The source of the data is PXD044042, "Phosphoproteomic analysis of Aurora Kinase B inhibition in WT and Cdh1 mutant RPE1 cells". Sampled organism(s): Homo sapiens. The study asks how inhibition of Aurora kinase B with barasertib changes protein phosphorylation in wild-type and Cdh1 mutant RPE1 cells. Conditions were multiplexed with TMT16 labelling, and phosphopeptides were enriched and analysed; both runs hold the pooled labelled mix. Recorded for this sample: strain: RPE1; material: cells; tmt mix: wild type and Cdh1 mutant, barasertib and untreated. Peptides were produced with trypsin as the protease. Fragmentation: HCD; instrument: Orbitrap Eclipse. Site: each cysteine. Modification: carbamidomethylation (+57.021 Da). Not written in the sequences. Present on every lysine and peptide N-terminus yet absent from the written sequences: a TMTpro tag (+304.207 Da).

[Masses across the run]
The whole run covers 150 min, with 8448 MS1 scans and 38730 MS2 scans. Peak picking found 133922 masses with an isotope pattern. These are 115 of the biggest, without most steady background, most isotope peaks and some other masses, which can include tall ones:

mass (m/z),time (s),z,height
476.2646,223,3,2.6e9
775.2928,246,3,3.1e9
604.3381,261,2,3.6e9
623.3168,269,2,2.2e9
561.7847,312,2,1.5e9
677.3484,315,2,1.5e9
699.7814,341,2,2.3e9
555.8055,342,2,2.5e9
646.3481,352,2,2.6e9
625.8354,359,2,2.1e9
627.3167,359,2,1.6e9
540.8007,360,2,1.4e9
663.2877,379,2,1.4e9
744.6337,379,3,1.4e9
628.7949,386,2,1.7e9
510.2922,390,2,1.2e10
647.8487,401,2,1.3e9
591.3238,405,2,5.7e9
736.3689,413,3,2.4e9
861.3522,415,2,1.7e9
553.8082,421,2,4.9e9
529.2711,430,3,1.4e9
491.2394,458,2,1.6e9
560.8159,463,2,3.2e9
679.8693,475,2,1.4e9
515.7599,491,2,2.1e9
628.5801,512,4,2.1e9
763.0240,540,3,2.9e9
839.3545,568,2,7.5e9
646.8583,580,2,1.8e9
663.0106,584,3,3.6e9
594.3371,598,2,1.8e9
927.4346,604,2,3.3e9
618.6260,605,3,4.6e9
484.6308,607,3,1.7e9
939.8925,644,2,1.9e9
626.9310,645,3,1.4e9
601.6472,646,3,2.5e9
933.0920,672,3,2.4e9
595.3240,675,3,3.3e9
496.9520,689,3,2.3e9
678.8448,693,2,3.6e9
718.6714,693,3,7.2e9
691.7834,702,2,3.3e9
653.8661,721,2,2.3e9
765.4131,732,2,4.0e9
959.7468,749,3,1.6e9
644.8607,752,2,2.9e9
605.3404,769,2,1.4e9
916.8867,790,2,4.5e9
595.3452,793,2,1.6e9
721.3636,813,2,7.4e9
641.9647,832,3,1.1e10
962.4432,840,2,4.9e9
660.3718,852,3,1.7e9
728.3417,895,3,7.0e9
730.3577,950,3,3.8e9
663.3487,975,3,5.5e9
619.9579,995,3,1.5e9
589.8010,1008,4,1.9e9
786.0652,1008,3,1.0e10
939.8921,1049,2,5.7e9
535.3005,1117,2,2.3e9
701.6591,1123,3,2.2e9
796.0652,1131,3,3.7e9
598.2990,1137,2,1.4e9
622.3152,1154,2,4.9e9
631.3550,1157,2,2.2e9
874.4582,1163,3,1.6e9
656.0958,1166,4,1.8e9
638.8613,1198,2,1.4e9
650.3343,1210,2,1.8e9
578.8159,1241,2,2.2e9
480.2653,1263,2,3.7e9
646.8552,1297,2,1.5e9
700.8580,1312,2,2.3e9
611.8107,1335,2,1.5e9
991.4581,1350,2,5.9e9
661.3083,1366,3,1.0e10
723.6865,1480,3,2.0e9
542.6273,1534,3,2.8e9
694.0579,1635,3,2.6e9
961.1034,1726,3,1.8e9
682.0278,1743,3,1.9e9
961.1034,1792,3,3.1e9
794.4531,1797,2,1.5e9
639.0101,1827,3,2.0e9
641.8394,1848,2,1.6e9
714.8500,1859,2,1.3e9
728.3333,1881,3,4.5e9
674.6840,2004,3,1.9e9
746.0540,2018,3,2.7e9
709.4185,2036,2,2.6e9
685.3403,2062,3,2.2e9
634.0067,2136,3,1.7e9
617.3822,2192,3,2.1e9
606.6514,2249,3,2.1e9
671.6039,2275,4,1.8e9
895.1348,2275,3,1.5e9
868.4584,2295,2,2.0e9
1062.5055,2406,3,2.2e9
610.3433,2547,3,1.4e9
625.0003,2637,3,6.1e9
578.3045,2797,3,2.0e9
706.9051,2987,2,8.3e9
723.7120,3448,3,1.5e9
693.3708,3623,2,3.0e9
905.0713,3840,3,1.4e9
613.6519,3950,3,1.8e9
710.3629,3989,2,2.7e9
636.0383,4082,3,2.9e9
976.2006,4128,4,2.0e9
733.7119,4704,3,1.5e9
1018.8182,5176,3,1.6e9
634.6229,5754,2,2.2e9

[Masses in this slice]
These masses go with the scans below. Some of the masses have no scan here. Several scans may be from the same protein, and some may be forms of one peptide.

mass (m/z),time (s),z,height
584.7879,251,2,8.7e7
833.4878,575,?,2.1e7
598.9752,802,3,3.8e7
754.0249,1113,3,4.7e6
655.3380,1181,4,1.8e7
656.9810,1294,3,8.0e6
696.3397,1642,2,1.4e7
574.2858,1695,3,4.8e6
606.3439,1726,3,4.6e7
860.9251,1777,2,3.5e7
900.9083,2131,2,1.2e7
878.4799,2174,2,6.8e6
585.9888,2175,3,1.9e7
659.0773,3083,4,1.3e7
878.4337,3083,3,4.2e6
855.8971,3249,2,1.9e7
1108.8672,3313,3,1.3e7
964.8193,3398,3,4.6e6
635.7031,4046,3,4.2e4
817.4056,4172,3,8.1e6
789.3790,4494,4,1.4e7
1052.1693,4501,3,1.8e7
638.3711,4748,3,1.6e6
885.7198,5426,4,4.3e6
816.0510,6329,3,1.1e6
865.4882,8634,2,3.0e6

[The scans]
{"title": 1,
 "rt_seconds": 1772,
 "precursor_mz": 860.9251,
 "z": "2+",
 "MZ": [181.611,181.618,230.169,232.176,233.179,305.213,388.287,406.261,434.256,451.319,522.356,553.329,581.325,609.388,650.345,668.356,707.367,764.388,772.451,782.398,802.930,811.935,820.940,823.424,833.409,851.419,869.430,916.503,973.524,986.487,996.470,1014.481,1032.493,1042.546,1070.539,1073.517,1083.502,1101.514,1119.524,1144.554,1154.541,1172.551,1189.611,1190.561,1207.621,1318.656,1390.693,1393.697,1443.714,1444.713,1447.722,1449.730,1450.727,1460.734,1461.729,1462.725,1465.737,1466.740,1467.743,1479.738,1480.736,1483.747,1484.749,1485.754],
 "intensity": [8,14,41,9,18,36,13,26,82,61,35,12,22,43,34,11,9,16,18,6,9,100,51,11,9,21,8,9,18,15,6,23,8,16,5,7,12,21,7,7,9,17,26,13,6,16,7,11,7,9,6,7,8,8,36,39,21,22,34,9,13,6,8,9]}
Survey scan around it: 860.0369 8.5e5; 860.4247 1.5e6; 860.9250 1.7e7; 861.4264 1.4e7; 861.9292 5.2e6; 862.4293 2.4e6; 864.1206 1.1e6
Suggested sequence: EFS(+79.97)GGSYSAK - 55%; EFSGGS(+79.97)YSAK - 40%
The doubt is over which residue is modified.
Matched peaks for the leading candidate: y1 = 451.319; y2 = 522.356; y3 = 609.388; y4 = 772.451; y6 = 916.503; y7 = 973.524; b1 = 434.256; b2 = 581.325; y8-H3PO4 = 1042.546; y9-H3PO4 = 1189.611; b3-H3PO4 = 650.345; b4-H3PO4 = 707.367; b5-H3PO4 = 764.388; b6-H3PO4 = 851.419; b7-H3PO4 = 1014.481; b8-H3PO4 = 1101.514; b9-H3PO4 = 1172.551; a1 = 406.261; a2 = 553.329; precursor-H3PO4(2+) = 811.935; whole tag = 305.213

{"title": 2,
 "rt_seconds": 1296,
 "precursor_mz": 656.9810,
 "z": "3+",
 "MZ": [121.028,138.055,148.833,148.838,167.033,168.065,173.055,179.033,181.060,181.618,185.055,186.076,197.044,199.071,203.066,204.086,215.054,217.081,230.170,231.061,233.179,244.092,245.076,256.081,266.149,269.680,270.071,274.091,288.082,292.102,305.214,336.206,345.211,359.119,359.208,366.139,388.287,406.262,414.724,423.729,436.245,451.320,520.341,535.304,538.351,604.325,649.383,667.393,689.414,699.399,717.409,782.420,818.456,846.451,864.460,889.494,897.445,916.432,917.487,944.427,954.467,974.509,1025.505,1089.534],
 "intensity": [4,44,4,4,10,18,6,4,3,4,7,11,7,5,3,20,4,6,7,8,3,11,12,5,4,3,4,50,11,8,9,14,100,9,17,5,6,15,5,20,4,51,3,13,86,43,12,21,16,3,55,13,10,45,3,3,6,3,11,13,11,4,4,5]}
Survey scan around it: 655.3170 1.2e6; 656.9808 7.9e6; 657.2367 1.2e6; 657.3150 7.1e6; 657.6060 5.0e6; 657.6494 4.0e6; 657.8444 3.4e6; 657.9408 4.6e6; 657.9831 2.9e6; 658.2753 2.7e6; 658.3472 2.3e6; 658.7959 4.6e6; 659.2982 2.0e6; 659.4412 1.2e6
Suggested sequence: TES(+79.97)LEAGDDESK - 99%
Matched peaks: y1 = 451.320; y2 = 538.351; y2(2+) = 269.680; y3 = 667.393; y4 = 782.420; y5 = 897.445; y6 = 954.467; y7 = 1025.505; b1 = 406.262; b2 = 535.304; b5 = 944.427; y2-H2O = 520.341; y3-H2O = 649.383; b3-H3PO4 = 604.325; b4-H3PO4 = 717.409; b5-H3PO4 = 846.451; b6-H3PO4 = 917.487; b7-H3PO4 = 974.509; b8-H3PO4 = 1089.534; a5 = 916.432; internal GD = 173.055; internal ES-H2O = 199.071; internal DD-CO = 203.066; internal ES = 217.081; internal DD = 231.061; internal AGD = 244.092; internal DE = 245.076; internal GDD = 288.082; internal AGDD = 359.119; whole tag = 305.214

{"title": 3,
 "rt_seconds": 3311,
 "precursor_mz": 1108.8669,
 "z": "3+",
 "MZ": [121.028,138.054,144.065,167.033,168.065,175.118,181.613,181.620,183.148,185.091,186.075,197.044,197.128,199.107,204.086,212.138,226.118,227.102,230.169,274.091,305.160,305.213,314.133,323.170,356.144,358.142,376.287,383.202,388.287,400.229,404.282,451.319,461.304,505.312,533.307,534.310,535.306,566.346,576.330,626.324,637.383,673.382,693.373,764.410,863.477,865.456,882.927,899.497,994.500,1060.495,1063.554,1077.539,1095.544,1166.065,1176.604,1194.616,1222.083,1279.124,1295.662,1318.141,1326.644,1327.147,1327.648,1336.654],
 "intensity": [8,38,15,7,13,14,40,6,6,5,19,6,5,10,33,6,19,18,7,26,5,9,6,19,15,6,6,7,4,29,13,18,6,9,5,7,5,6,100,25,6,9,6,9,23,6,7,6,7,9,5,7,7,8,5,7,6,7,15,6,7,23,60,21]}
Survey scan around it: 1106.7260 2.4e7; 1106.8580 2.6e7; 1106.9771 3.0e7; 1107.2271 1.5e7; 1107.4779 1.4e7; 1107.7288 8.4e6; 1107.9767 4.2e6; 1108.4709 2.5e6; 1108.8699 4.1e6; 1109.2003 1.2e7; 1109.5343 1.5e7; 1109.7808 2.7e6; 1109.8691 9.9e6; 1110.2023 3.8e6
Suggested sequence: VGDPPQPLPEEPMEVQGAERAS(+79.97)PEPQR - 90%
Matched peaks: y1 = 175.118; y3 = 400.229; y5 = 626.324; b1 = 404.282; b2 = 461.304; b3 = 576.330; b4 = 673.382; y3-NH3 = 383.202; a1 = 376.287; internal PPQ = 323.170; internal PEE = 356.144; internal EPM = 358.142; internal PPQPL = 533.307; whole tag = 305.213

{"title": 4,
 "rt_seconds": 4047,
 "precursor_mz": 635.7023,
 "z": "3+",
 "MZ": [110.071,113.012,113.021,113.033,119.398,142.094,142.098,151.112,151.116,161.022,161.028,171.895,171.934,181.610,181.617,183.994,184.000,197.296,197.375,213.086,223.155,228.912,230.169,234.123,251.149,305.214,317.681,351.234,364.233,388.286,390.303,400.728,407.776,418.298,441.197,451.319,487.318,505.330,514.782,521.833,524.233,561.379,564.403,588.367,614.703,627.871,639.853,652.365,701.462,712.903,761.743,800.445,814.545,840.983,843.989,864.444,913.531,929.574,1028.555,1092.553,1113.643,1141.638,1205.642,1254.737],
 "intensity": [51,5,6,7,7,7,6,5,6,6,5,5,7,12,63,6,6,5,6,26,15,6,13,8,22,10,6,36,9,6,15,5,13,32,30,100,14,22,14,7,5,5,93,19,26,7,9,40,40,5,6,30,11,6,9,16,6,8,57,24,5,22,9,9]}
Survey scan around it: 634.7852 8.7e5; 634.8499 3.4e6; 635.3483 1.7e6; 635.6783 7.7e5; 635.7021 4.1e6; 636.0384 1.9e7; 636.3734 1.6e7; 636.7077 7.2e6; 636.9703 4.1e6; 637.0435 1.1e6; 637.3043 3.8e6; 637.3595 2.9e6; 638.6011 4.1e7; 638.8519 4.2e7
Suggested sequence: not identified

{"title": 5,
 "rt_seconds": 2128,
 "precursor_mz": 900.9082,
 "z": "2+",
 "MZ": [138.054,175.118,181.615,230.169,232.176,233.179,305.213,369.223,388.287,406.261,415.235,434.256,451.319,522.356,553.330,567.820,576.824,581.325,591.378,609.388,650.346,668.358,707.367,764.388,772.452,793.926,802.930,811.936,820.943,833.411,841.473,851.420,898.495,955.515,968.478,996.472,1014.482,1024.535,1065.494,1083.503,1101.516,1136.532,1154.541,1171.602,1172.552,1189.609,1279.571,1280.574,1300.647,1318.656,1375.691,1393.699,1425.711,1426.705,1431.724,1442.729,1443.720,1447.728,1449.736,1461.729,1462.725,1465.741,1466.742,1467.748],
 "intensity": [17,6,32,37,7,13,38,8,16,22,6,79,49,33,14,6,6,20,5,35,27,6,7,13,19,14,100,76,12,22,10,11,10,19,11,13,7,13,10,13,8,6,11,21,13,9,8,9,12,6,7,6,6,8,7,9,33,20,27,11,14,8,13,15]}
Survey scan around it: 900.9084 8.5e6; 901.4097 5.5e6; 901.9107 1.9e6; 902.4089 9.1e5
Suggested sequence: EFS(+79.97)GGS(+79.97)YSAK - 70%; EFS(+79.97)GGSYS(+79.97)AK - 30%
The doubt is over which residue is modified.
Matched peaks for the leading candidate: y1 = 451.319; y2 = 522.356; y3 = 609.388; y4 = 772.452; y6 = 996.472; b1 = 434.256; b2 = 581.325; y3-H2O = 591.378; y5-H3PO4 = 841.473; y6-H3PO4 = 898.495; y7-H3PO4 = 955.515; b3-H3PO4 = 650.346; b4-H3PO4 = 707.367; b5-H3PO4 = 764.388; a1 = 406.261; a2 = 553.330; whole tag = 305.213

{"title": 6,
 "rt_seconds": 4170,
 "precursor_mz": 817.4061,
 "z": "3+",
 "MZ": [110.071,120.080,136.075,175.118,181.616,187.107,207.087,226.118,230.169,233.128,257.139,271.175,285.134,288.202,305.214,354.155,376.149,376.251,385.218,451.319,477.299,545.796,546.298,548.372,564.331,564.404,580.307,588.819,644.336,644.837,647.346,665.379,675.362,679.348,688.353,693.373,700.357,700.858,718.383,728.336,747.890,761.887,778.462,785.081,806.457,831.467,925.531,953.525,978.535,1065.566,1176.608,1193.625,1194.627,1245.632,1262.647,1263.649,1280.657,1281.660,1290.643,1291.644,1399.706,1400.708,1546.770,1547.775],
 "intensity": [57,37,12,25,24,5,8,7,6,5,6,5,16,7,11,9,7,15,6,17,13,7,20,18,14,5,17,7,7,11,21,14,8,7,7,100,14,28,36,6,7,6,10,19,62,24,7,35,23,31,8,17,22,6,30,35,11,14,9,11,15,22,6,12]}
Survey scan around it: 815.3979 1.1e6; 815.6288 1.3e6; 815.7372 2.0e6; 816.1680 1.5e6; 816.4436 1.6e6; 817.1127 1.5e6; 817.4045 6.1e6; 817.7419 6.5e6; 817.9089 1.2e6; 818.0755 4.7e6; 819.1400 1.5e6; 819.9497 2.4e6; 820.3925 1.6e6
Suggested sequence: ATSEIFHS(+79.97)QSFLATGSNLR - 99%
Matched peaks: y1 = 175.118; y2 = 288.202; y5 = 546.298; y6 = 647.346; y7 = 718.383; y8 = 831.467; y9 = 978.535; y10 = 1065.566; y11 = 1193.625; b1 = 376.251; b2 = 477.299; b3 = 564.331; b4 = 693.373; b5 = 806.457; b6 = 953.525; b7(2+) = 545.796; y2-NH3 = 271.175; y3-NH3 = 385.218; y11-NH3 = 1176.608; y12-H3PO4 = 1262.647; y13-H3PO4 = 1399.706; y13-H3PO4(2+) = 700.357; y14-H3PO4 = 1546.770; b4-H2O = 675.362; b8-H3PO4(2+) = 580.307; b9-H3PO4(2+) = 644.336; a4 = 665.379; a5 = 778.462; a6 = 925.531; internal FH-CO = 257.139; internal FH = 285.134; imm(H) = 110.071; imm(F) = 120.080; whole tag = 305.214; b9-H3PO4(2+) isotope = 644.837; y11 isotope = 1194.627; y12-H3PO4 isotope = 1263.649; y13-H3PO4 isotope = 1400.708

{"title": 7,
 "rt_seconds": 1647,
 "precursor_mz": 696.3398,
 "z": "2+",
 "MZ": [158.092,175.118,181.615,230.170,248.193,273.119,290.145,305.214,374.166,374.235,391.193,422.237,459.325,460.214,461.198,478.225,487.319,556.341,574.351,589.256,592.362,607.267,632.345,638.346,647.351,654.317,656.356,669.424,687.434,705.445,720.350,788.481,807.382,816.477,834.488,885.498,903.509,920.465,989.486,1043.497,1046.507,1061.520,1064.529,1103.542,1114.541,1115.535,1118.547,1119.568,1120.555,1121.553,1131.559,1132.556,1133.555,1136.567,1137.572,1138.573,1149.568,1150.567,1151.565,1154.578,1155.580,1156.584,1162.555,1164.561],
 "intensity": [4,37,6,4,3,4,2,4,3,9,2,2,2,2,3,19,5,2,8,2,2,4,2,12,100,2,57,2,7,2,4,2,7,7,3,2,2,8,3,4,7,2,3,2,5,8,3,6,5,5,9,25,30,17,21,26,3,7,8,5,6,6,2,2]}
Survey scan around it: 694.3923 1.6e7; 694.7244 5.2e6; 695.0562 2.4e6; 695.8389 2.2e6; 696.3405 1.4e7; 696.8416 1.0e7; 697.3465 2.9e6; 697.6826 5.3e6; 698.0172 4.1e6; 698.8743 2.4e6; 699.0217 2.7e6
Suggested sequence: S(+79.97)LSLESTDR - 99%
Matched peaks: y1 = 175.118; y2 = 290.145; y3 = 391.193; y4 = 478.225; y5 = 607.267; y6 = 720.350; y7 = 807.382; y8 = 920.465; y1-NH3 = 158.092; y2-NH3 = 273.119; y3-NH3 = 374.166; y4-H2O = 460.214; y4-NH3 = 461.198; y5-H2O = 589.256; b2-H3PO4 = 487.319; b3-H3PO4 = 574.351; b3-H2O = 654.317; b4-H3PO4 = 687.434; b5-H3PO4 = 816.477; b6-H3PO4 = 903.509; precursor-H3PO4(2+) = 647.351; whole tag = 305.214

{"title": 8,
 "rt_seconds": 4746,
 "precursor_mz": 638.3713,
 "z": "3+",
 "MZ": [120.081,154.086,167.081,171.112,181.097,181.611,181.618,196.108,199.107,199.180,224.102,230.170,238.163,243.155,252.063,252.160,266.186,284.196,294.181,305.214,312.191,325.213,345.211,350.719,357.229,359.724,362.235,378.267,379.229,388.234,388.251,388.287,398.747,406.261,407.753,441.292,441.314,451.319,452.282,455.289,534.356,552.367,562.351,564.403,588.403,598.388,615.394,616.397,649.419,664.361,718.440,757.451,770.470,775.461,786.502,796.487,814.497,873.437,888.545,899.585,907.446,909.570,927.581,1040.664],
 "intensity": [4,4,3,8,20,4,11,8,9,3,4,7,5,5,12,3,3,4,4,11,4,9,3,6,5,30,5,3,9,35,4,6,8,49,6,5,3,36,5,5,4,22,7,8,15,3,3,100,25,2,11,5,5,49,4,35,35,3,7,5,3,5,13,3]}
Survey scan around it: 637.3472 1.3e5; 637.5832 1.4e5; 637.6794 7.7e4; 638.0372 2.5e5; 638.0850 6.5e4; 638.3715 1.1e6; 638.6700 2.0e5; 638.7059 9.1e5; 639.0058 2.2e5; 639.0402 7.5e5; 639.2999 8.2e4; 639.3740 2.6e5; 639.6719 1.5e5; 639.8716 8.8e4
Suggested sequence: TPLPTIIGS(+79.97)PTK - 99%
Matched peaks: y1 = 451.319; y2 = 552.367; y3 = 649.419; y3(2+) = 325.213; y5 = 873.437; b1 = 406.261; b3 = 616.397; b5 = 814.497; b6 = 927.581; b7 = 1040.664; y2-H2O = 534.356; y4-H3PO4 = 718.440; y4-H3PO4(2+) = 359.724; y5-H3PO4 = 775.461; y5-H3PO4(2+) = 388.234; y6-H3PO4 = 888.545; b3-H2O = 598.388; b5-H2O = 796.487; b6-H2O = 909.570; a1 = 378.267; a3 = 588.403; a5 = 786.502; a6 = 899.585; internal IG = 171.112; internal PT-H2O = 181.097; internal PT = 199.107; internal IIG = 284.196; internal LPT-H2O = 294.181; internal LPT = 312.191; whole tag = 305.214

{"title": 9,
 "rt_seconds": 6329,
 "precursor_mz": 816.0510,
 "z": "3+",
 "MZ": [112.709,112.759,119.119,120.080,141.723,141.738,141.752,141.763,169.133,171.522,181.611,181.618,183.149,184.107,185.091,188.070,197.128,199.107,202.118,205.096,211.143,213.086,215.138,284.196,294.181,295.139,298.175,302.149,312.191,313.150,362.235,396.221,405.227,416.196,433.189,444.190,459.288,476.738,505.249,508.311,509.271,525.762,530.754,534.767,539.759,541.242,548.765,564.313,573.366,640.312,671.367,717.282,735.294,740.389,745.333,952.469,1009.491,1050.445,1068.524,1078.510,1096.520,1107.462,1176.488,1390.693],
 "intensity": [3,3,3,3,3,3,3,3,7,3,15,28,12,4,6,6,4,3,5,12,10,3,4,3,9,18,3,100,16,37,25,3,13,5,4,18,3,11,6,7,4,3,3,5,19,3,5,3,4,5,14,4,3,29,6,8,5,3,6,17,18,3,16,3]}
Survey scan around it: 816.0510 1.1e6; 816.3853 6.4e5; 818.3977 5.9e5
Suggested sequence: unidentified

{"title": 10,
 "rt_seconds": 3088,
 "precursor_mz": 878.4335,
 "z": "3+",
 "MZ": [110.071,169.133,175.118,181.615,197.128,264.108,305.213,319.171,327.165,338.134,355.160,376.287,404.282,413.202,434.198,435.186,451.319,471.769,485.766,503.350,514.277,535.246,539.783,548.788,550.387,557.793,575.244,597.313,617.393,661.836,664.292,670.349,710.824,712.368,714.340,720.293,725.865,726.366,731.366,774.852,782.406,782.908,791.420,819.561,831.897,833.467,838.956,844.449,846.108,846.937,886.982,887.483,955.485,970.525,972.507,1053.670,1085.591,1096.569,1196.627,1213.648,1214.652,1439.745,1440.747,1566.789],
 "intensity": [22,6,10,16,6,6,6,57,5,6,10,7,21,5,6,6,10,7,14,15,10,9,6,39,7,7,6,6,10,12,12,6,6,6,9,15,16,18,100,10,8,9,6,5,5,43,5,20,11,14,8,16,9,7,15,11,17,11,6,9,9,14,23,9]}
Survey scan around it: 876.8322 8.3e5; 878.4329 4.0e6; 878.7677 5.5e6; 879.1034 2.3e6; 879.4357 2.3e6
Suggested sequence: VVNTDHGS(+79.97)PEQLQIPVTDSGR - 99%
Matched peaks: y1 = 175.118; y3 = 319.171; y4 = 434.198; y5 = 535.246; y7 = 731.366; y8 = 844.449; y9 = 972.507; y10 = 1085.591; y11 = 1213.648; y13 = 1439.745; b1 = 404.282; b2 = 503.350; b3 = 617.393; b5 = 833.467; b6 = 970.525; b6(2+) = 485.766; b7(2+) = 514.277; b10(2+) = 710.824; b11(2+) = 774.852; y7-NH3 = 714.340; y9-NH3 = 955.485; y11-NH3 = 1196.627; b8-H3PO4 = 1096.569; b8-H3PO4(2+) = 548.788; b9-H3PO4(2+) = 597.313; b10-H3PO4(2+) = 661.836; b11-H3PO4(2+) = 725.865; b12-H3PO4(2+) = 782.406; a1 = 376.287; internal PV-CO = 169.133; internal PV = 197.128; internal PEQ = 355.160; internal PVTD = 413.202; imm(H) = 110.071; whole tag = 305.213; b11-H3PO4(2+) isotope = 726.366; b12-H3PO4(2+) isotope = 782.908; y11 isotope = 1214.652; y13 isotope = 1440.747

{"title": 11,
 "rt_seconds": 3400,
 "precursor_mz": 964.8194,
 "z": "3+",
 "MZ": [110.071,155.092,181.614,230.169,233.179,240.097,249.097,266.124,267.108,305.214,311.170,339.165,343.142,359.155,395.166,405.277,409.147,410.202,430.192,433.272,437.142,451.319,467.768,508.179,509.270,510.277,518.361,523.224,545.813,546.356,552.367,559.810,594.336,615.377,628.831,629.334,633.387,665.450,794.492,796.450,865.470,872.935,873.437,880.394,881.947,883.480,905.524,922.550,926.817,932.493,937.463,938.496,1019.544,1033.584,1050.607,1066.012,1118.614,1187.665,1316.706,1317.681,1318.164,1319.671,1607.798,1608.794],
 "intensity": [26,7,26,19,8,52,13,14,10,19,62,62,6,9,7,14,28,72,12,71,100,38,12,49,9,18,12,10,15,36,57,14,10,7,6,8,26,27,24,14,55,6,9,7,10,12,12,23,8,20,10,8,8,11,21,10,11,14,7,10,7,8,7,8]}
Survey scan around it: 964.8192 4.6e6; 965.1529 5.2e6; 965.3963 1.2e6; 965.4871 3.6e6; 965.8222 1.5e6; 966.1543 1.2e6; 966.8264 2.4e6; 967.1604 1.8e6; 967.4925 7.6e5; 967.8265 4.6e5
Suggested sequence: QISYS(+79.97)PGVCSIEHQQEITK - 99%
Matched peaks: y1 = 451.319; y2 = 552.367; y3 = 665.450; y4 = 794.492; y5 = 922.550; y6 = 1050.607; y7 = 1187.665; y7(2+) = 594.336; y8 = 1316.706; b1 = 433.272; b2 = 546.356; b3 = 633.387; b4 = 796.450; y5-NH3 = 905.524; y6-NH3 = 1033.584; b3-H2O = 615.377; b5-H3PO4 = 865.470; b7-H3PO4 = 1019.544; b8-H3PO4 = 1118.614; b12-H3PO4 = 1607.798; b13-H3PO4(2+) = 872.935; a1 = 405.277; a2 = 518.361; internal EH-H2O = 249.097; internal HQ = 266.124; internal EH = 267.108; internal EHQ = 395.166; internal EHQQ = 523.224; imm(H) = 110.071; whole tag = 305.214; b13-H3PO4(2+) isotope = 873.437; b12-H3PO4 isotope = 1608.794

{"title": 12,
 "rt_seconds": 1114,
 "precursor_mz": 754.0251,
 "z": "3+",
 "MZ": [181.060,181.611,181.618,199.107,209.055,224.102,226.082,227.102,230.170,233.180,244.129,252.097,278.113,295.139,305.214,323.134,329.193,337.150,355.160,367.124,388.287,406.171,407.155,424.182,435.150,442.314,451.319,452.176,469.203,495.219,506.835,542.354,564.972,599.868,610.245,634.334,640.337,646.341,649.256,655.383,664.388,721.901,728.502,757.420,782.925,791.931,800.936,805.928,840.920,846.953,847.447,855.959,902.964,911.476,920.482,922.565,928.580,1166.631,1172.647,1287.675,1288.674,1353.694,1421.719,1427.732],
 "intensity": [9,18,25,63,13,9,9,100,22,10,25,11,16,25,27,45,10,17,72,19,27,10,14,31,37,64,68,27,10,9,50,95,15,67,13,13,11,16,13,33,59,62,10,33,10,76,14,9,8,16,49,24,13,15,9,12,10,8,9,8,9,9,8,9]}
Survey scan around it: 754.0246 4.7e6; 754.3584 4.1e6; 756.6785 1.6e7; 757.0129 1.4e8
Suggested sequence: no confident match

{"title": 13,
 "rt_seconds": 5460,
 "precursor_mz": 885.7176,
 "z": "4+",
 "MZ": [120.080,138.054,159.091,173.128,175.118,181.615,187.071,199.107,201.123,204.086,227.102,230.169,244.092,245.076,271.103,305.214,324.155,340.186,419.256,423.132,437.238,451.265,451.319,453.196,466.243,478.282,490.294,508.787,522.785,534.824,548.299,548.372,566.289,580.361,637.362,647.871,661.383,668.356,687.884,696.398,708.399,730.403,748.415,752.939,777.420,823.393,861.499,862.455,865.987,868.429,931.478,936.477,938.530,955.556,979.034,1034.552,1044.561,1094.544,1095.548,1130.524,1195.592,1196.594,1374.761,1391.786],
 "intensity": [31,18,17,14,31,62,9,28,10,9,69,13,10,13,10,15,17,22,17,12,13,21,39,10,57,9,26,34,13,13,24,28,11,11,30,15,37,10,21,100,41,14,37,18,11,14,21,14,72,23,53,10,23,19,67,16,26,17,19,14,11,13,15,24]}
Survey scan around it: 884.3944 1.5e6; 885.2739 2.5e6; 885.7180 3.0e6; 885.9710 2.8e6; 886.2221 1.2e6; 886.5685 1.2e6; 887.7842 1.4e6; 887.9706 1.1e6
Suggested sequence: NELSNS(+79.97)ILSLQPEPEIPPELPPPRPHVR - 95%
Matched peaks: y1 = 175.118; y8 = 955.556; y8(2+) = 478.282; y9(2+) = 534.824; y11(2+) = 647.871; y12 = 1391.786; y12(2+) = 696.398; y13(2+) = 752.939; y15(2+) = 865.987; y17(2+) = 979.034; y24(3+) = 931.478; b1 = 419.256; b2 = 548.299; b3 = 661.383; b4 = 748.415; b5 = 862.455; y8-NH3 = 938.530; y12-NH3 = 1374.761; y12-NH3(2+) = 687.884; y18-NH3(2+) = 1034.552; b4-H2O = 730.403; b7-H3PO4 = 1044.561; internal LS-CO = 173.128; internal PE-CO = 199.107; internal LS = 201.123; internal PE = 227.102; internal PEP = 324.155; internal PEI = 340.186; internal PEIP = 437.238; internal PEPE = 453.196; whole tag = 305.214
Likely co-fragmented peptide: NAFACFDEEATGTIQEDYLR (3+), giving y3 = 451.265; b2 = 490.294; y4 = 566.289; b3 = 637.362; b4 = 708.399; y6 = 823.393; b5 = 868.429; y7 = 936.477; y9 = 1094.544; b7 = 1130.524; y10 = 1195.592

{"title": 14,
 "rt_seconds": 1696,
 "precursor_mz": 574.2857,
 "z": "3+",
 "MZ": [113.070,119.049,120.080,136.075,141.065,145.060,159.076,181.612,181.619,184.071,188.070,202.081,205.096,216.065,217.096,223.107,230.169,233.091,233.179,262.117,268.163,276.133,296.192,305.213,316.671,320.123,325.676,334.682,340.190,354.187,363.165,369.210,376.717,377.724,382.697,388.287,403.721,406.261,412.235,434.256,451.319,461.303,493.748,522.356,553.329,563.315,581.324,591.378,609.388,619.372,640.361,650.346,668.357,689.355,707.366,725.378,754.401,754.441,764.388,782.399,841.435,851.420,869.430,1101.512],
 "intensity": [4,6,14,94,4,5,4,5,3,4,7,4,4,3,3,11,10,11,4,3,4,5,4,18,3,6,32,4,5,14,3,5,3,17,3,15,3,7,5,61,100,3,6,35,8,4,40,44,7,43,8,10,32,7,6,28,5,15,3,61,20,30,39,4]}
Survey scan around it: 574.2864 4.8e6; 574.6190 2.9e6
Suggested sequence: EFSGGSYS(+79.97)AK - 99%
Matched peaks: y1 = 451.319; y2 = 522.356; y3 = 689.355; b1 = 434.256; b2 = 581.324; b3 = 668.357; b4 = 725.378; b5 = 782.399; b6 = 869.430; y3-H3PO4 = 591.378; y3-H3PO4(2+) = 296.192; y4-H3PO4 = 754.441; y4-H3PO4(2+) = 377.724; b2-H2O = 563.315; b3-H2O = 650.346; b4-H2O = 707.366; b5-H2O = 764.388; b6-H2O = 851.420; b8-H3PO4 = 1101.512; a1 = 406.261; a2 = 553.329; a3 = 640.361; a5 = 754.401; a6 = 841.435; internal SG = 145.060; internal SGG-H2O = 184.071; internal SGG = 202.081; imm(F) = 120.080; imm(Y) = 136.075; whole tag = 305.213

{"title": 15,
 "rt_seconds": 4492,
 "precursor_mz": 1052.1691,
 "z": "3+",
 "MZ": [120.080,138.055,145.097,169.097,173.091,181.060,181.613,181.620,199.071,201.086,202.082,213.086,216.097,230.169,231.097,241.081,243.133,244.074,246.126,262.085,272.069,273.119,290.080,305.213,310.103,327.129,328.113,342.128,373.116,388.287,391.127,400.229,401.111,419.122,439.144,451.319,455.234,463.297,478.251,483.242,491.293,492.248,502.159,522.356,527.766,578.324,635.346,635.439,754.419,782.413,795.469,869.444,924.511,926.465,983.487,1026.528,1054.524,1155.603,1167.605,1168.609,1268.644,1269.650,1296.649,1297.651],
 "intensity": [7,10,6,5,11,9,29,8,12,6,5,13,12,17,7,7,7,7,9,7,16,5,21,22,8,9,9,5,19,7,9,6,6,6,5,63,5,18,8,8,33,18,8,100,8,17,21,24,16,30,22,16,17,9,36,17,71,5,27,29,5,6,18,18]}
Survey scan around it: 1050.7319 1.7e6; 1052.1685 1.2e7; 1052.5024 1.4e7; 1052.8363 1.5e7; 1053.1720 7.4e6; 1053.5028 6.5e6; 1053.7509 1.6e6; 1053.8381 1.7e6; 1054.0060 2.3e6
Suggested sequence: WSGFSGGAIECETAENTEECIAK - 99%
Matched peaks: y1 = 451.319; y2 = 522.356; y3 = 635.439; y4 = 795.469; y5 = 924.511; y8 = 1268.644; b1 = 491.293; b2 = 578.324; b3 = 635.346; b4 = 782.413; b5 = 869.444; b6 = 926.465; b7 = 983.487; b8 = 1054.524; b9 = 1167.605; b10 = 1296.649; a1 = 463.297; a4 = 754.419; a8 = 1026.528; internal TA-CO = 145.097; internal TA = 173.091; internal AE = 201.086; internal SGG = 202.082; internal ET-H2O = 213.086; internal NT = 216.097; internal ET = 231.097; internal IE = 243.133; internal EC-CO = 262.085; internal EC-H2O = 272.069; internal SGGA = 273.119; internal EC = 290.080; internal CET-H2O = 373.116; internal CET = 391.127; internal ECE-H2O = 401.111; internal ECE = 419.122; imm(F) = 120.080; whole tag = 305.213; b9 isotope = 1168.609; y8 isotope = 1269.650; b10 isotope = 1297.651

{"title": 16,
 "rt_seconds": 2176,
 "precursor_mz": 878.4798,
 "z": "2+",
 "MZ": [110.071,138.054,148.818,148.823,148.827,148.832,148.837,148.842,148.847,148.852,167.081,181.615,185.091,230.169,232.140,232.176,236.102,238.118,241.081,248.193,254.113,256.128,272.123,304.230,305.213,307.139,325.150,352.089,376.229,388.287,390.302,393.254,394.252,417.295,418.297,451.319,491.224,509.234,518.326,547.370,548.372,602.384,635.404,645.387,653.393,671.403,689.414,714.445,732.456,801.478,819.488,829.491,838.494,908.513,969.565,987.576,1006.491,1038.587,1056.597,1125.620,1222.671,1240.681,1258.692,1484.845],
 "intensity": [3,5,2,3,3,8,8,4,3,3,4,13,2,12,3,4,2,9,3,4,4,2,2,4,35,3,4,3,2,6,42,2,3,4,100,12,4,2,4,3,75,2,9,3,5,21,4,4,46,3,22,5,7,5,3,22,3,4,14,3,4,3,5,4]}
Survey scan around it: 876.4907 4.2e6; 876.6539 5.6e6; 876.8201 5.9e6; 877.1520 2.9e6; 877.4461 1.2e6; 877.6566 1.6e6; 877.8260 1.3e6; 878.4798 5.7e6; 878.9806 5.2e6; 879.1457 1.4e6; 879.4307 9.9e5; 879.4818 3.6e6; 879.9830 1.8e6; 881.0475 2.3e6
Suggested sequence: LPSS(+79.97)PASPSPK - 99%
Matched peaks: y1 = 451.319; y2 = 548.372; y3 = 635.404; y4 = 732.456; y5 = 819.488; y7 = 987.576; b1 = 418.297; b3 = 602.384; y4-H2O = 714.445; y5-H2O = 801.478; y7-H2O = 969.565; y8-H3PO4 = 1056.597; y10-H3PO4 = 1240.681; b4-H3PO4 = 671.403; b7-H2O = 1006.491; a1 = 390.302; precursor-H3PO4(2+) = 829.491; internal PS-H2O = 167.081; internal PS = 185.091; internal PAS-H2O = 238.118; internal SPS-H2O = 254.113; internal PAS = 256.128; internal SPS = 272.123; internal PSS(+79.97) = 352.089; whole tag = 305.213

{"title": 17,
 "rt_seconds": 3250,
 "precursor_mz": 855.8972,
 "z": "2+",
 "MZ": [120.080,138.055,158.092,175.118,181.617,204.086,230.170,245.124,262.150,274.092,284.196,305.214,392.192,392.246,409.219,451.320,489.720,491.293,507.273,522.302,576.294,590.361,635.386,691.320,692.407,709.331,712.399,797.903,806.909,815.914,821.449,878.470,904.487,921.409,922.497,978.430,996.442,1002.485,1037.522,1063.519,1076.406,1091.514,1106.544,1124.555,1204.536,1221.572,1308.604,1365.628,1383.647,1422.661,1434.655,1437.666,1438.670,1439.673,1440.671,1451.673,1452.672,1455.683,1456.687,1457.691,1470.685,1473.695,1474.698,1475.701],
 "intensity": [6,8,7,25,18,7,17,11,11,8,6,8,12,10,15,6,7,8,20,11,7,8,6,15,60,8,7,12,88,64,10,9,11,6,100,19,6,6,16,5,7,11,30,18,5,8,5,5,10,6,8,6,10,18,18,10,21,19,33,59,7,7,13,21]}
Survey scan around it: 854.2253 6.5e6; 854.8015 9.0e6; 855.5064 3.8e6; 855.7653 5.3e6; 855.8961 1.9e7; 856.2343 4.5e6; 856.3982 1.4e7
Suggested sequence: SDS(+79.97)DTEGLLFSR - 98%
Matched peaks: y1 = 175.118; y2 = 262.150; y3 = 409.219; y4 = 522.302; y5 = 635.386; y6 = 692.407; y7 = 821.449; y8 = 922.497; y9 = 1037.522; b1 = 392.246; b2 = 507.273; b7 = 1076.406; y1-NH3 = 158.092; y2-NH3 = 245.124; y3-NH3 = 392.192; y8-H2O = 904.487; y10-H3PO4 = 1106.544; y11-H3PO4 = 1221.572; b3-H3PO4 = 576.294; b4-H3PO4 = 691.320; b6-H3PO4 = 921.409; b7-H3PO4 = 978.430; b8-H3PO4 = 1091.514; precursor-H3PO4(2+) = 806.909; internal GLL = 284.196; imm(F) = 120.080; whole tag = 305.214

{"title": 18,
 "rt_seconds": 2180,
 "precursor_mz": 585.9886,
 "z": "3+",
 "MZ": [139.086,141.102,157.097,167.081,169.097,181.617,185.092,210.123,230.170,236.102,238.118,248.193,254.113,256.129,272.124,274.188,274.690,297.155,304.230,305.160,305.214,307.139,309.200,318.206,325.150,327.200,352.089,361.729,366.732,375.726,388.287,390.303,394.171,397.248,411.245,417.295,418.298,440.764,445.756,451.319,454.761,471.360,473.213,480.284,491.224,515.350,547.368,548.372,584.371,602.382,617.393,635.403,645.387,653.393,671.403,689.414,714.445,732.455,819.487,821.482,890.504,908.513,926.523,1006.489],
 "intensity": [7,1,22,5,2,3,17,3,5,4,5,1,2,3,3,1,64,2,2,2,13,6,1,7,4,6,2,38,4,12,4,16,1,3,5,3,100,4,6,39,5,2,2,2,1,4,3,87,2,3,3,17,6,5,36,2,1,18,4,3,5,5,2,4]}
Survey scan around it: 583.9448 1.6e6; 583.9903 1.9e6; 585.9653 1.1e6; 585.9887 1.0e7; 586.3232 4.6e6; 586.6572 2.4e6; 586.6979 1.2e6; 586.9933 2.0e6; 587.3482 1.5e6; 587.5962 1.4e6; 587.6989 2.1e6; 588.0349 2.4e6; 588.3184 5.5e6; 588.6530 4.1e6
Same neutral mass as scan 16, at another charge and at about the same time. Recurring here: that scan's b1, b3, y1, y2, y3, y4 and y5.
Suggested sequence: LPSS(+79.97)PASPSPK - 90%; LPSSPAS(+79.97)PSPK - 5%
The doubt is over which residue is modified.
Matched peaks for the leading candidate: y1 = 451.319; y2 = 548.372; y2(2+) = 274.690; y3 = 635.403; y3(2+) = 318.206; y4 = 732.455; y4(2+) = 366.732; y5 = 819.487; b1 = 418.298; b2 = 515.350; b3 = 602.382; y3-H2O = 617.393; y3-H2O(2+) = 309.200; y4-H2O = 714.445; b3-H2O = 584.371; b4-H3PO4 = 671.403; b7-H3PO4 = 926.523; b7-H2O = 1006.489; a1 = 390.303; internal PA-CO = 141.102; internal PS-CO = 157.097; internal PS-H2O = 167.081; internal PA = 169.097; internal PS = 185.092; internal PAS-H2O = 238.118; internal SPS-H2O = 254.113; internal PAS = 256.129; internal SPS = 272.124; internal PSS(+79.97) = 352.089; whole tag = 305.214

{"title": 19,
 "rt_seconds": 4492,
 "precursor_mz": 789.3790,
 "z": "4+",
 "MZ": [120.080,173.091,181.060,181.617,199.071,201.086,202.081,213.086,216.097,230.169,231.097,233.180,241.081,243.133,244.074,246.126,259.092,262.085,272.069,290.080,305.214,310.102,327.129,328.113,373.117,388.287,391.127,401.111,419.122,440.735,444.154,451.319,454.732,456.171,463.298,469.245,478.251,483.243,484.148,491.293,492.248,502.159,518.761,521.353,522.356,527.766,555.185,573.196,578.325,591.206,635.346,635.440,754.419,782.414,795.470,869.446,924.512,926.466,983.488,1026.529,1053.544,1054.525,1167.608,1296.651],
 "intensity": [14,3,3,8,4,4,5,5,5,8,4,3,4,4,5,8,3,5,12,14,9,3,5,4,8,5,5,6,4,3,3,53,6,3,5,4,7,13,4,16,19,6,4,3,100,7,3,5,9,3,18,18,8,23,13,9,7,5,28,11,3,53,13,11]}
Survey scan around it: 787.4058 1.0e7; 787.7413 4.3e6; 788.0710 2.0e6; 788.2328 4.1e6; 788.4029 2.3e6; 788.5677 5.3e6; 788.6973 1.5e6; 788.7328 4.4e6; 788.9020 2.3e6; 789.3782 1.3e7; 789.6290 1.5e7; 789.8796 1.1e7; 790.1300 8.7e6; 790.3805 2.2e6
The same neutral mass as scan 15, in a different charge state and at about the same time. Recurring here: scan 15's b8, b9, b10, y1, y2, y3, y4 and y5.
Suggested sequence: WSGFSGGAIECETAENTEECIAK - 99%
Matched peaks: y1 = 451.319; y2 = 522.356; y3 = 635.440; y4 = 795.470; y5 = 924.512; b1 = 491.293; b2 = 578.325; b3 = 635.346; b4 = 782.414; b5 = 869.446; b6 = 926.466; b7 = 983.488; b8 = 1054.525; b9 = 1167.608; b10 = 1296.651; a1 = 463.298; a4 = 754.419; a8 = 1026.529; internal TA = 173.091; internal AE = 201.086; internal SGG = 202.081; internal ET-H2O = 213.086; internal NT = 216.097; internal ET = 231.097; internal EE-H2O = 241.081; internal IE = 243.133; internal EE = 259.092; internal EC-CO = 262.085; internal EC-H2O = 272.069; internal EC = 290.080; internal CET-H2O = 373.117; internal CET = 391.127; internal ECE-H2O = 401.111; internal ECE = 419.122; imm(F) = 120.080; whole tag = 305.214

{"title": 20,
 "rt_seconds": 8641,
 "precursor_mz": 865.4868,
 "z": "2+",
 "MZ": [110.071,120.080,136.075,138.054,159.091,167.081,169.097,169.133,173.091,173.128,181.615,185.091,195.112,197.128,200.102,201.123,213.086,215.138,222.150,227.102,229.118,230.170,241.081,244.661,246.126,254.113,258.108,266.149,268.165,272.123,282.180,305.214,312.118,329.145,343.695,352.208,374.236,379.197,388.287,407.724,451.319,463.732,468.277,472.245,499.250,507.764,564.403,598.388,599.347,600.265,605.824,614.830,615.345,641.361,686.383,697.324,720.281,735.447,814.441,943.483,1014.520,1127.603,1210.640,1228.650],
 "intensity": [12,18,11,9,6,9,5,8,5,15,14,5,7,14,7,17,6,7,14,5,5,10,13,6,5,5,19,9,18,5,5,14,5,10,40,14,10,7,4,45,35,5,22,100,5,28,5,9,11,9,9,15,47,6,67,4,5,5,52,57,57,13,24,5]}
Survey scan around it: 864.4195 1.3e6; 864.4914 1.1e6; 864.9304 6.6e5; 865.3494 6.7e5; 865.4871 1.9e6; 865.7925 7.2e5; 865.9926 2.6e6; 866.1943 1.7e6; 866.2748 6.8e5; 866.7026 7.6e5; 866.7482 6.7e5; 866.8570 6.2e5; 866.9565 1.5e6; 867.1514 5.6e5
Suggested sequence: YFAQEALTVLSLA - 99%
Matched peaks: b1 = 468.277; b2 = 615.345; b3 = 686.383; b4 = 814.441; b5 = 943.483; b6 = 1014.520; b7 = 1127.603; b8 = 1228.650; b8-H2O = 1210.640; internal AQE = 329.145; imm(F) = 120.080; imm(Y) = 136.075; whole tag = 305.214

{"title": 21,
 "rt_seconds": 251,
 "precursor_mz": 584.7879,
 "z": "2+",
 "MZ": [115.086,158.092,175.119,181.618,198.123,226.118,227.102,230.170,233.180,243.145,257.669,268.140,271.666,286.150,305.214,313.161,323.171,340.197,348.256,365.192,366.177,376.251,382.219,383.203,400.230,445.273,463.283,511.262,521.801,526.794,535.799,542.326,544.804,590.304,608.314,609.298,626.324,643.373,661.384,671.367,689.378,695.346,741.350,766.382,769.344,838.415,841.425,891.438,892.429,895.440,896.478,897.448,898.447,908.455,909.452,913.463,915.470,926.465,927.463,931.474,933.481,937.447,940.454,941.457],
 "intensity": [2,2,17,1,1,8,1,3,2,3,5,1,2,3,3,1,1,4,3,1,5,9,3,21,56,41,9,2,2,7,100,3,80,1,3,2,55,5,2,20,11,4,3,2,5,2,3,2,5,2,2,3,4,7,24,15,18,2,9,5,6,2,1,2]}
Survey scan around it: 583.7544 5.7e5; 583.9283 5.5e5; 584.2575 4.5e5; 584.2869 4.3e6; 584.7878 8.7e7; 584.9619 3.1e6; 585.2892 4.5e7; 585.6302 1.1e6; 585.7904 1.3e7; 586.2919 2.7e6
Compared with scan 3, the neutral mass is about 2156.02 Da lighter. The peaks in common include scan 3's y1, y3 and y5.
Suggested sequence: AS(+79.97)PEPQR - 99%
Matched peaks: y1 = 175.119; y3 = 400.230; y5 = 626.324; b1 = 376.251; b4 = 769.344; y1-NH3 = 158.092; y2-NH3 = 286.150; y3-H2O = 382.219; y3-NH3 = 383.203; y4-H2O = 511.262; y5-H2O = 608.314; y5-NH3 = 609.298; y6-H3PO4 = 695.346; b2-H3PO4 = 445.273; b3-H3PO4 = 542.326; b4-H3PO4 = 671.367; b6-H3PO4 = 896.478; a1 = 348.256; a4 = 741.350; precursor-H3PO4(2+) = 535.799; internal PQ-CO = 198.123; internal PQ = 226.118; internal PE = 227.102; whole tag = 305.214

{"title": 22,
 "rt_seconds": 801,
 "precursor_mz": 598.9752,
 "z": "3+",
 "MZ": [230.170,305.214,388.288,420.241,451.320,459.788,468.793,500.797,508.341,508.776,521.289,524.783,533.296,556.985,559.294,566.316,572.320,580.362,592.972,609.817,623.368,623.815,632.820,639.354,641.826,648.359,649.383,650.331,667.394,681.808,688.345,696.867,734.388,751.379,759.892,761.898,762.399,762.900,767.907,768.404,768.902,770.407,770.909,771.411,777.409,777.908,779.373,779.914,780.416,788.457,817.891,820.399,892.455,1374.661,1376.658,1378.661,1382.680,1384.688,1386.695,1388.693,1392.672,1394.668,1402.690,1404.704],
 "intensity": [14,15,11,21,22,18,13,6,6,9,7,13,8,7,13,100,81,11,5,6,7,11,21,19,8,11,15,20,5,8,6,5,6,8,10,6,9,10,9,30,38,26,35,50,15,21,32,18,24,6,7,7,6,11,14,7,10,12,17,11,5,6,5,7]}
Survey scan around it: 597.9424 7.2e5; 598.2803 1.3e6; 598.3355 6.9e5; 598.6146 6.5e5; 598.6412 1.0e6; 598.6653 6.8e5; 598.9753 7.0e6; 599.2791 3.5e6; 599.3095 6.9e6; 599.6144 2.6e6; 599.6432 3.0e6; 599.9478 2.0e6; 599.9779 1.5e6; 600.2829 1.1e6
Suggested sequence: DTEELRS(+79.97)EK - 99%
Matched peaks: y1 = 451.320; y2 = 580.362; y5(2+) = 508.776; y8(2+) = 688.345; b1 = 420.241; b2 = 521.289; b3 = 650.331; b4 = 779.373; b5 = 892.455; b6(2+) = 524.783; y3-H3PO4 = 649.383; y5-H3PO4(2+) = 459.788; y8-H3PO4(2+) = 639.354; b7-H3PO4(2+) = 559.294; b8-H3PO4(2+) = 623.815; a4 = 751.379; precursor-H3PO4(3+) = 566.316; precursor-H2O(3+) = 592.972; whole tag = 305.214

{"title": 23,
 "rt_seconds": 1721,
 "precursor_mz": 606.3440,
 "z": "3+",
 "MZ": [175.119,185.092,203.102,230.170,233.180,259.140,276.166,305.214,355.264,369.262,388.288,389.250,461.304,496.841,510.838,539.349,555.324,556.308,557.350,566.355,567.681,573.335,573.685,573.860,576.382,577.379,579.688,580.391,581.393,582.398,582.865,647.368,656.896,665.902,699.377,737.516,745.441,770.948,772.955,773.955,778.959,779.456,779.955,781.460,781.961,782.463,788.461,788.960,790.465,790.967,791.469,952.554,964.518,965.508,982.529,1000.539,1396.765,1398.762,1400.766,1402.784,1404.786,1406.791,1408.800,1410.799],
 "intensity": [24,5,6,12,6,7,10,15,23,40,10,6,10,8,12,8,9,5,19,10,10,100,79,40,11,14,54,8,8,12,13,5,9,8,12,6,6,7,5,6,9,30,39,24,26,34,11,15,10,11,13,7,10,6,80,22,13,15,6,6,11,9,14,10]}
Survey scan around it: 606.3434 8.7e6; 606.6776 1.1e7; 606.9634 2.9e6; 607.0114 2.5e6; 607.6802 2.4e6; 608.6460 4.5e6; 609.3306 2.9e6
Suggested sequence: KPSVGS(+79.97)PSLTR - 99%
Matched peaks: y1 = 175.119; y2 = 276.166; y3 = 389.250; y5 = 573.335; b1 = 737.516; b1(2+) = 369.262; b3(2+) = 461.304; b4(2+) = 510.838; b5(2+) = 539.349; y2-NH3 = 259.140; y5-H2O = 555.324; y5-NH3 = 556.308; y7-H3PO4 = 699.377; y10-H3PO4 = 982.529; b6-H3PO4(2+) = 573.860; b8-H3PO4(2+) = 665.902; precursor-H3PO4(3+) = 573.685; internal PS = 185.092; whole tag = 305.214

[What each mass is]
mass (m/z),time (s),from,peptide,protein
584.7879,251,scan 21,AS(+79.97)PEPQR,BAG6
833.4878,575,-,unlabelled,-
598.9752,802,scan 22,DTEELRS(+79.97)EK,CDC42BPA
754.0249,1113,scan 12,unlabelled,-
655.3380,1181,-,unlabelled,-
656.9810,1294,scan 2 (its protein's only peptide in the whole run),TES(+79.97)LEAGDDESK,ZC3H13 (rests on one peptide)
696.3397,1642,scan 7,S(+79.97)LSLESTDR,CDC42BPA
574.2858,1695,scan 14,EFSGGSYS(+79.97)AK,CDC42BPA
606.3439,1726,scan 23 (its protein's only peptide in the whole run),KPSVGS(+79.97)PSLTR,TULP4 (rests on one peptide)
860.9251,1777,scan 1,EFS(+79.97)GGSYSAK (site uncertain),CDC42BPA
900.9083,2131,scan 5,EFS(+79.97)GGS(+79.97)YSAK (site uncertain),CDC42BPA
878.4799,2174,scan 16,LPSS(+79.97)PASPSPK,EPB41L1
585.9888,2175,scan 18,LPSS(+79.97)PASPSPK (site uncertain),EPB41L1
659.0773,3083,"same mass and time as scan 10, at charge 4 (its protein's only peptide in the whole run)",VVNTDHGS(+79.97)PEQLQIPVTDSGR,SDE2 (rests on one peptide)
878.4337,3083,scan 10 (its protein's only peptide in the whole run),VVNTDHGS(+79.97)PEQLQIPVTDSGR,SDE2 (rests on one peptide)
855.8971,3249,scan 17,SDS(+79.97)DTEGLLFSR,EPB41L1
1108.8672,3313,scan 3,VGDPPQPLPEEPMEVQGAERAS(+79.97)PEPQR,BAG6
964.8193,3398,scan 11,QISYS(+79.97)PGVCSIEHQQEITK,CDC42BPA
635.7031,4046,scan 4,unlabelled,-
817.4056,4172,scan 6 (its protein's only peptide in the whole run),ATSEIFHS(+79.97)QSFLATGSNLR,SEPTIN10 (rests on one peptide)
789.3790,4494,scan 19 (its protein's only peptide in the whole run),WSGFSGGAIECETAENTEECIAK,"TF of Bos taurus, a contaminant (rests on one peptide)"
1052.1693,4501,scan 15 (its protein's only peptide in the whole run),WSGFSGGAIECETAENTEECIAK,"TF of Bos taurus, a contaminant (rests on one peptide)"
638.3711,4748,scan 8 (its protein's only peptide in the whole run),TPLPTIIGS(+79.97)PTK,ULK2 (rests on one peptide)
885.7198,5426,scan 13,NELSNS(+79.97)ILSLQPEPEIPPELPPPRPHVR,RAB12
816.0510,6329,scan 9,unlabelled,-
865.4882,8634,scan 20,YFAQEALTVLSLA,PPP2R1A

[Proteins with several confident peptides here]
- Scans 1, 5, 7, 11, 14 and 22: 4 peptides of Serine/threonine-protein kinase MRCK alpha (CDC42BPA, Q5VT25). These scans cover residues 670-688, 934-942, 1649-1658 and 1719-1727 of its 1732 residues.
- Scans 3 and 21: 2 peptides of Large proline-rich protein BAG6 (BAG6, P46379). These scans cover residues 943-969 of its 1132 residues.
- Scans 16, 17 and 18: 2 peptides of Band 4.1-like protein 1 (EPB41L1, Q9H4G0). These scans cover residues 538-548 and 648-659 of its 881 residues.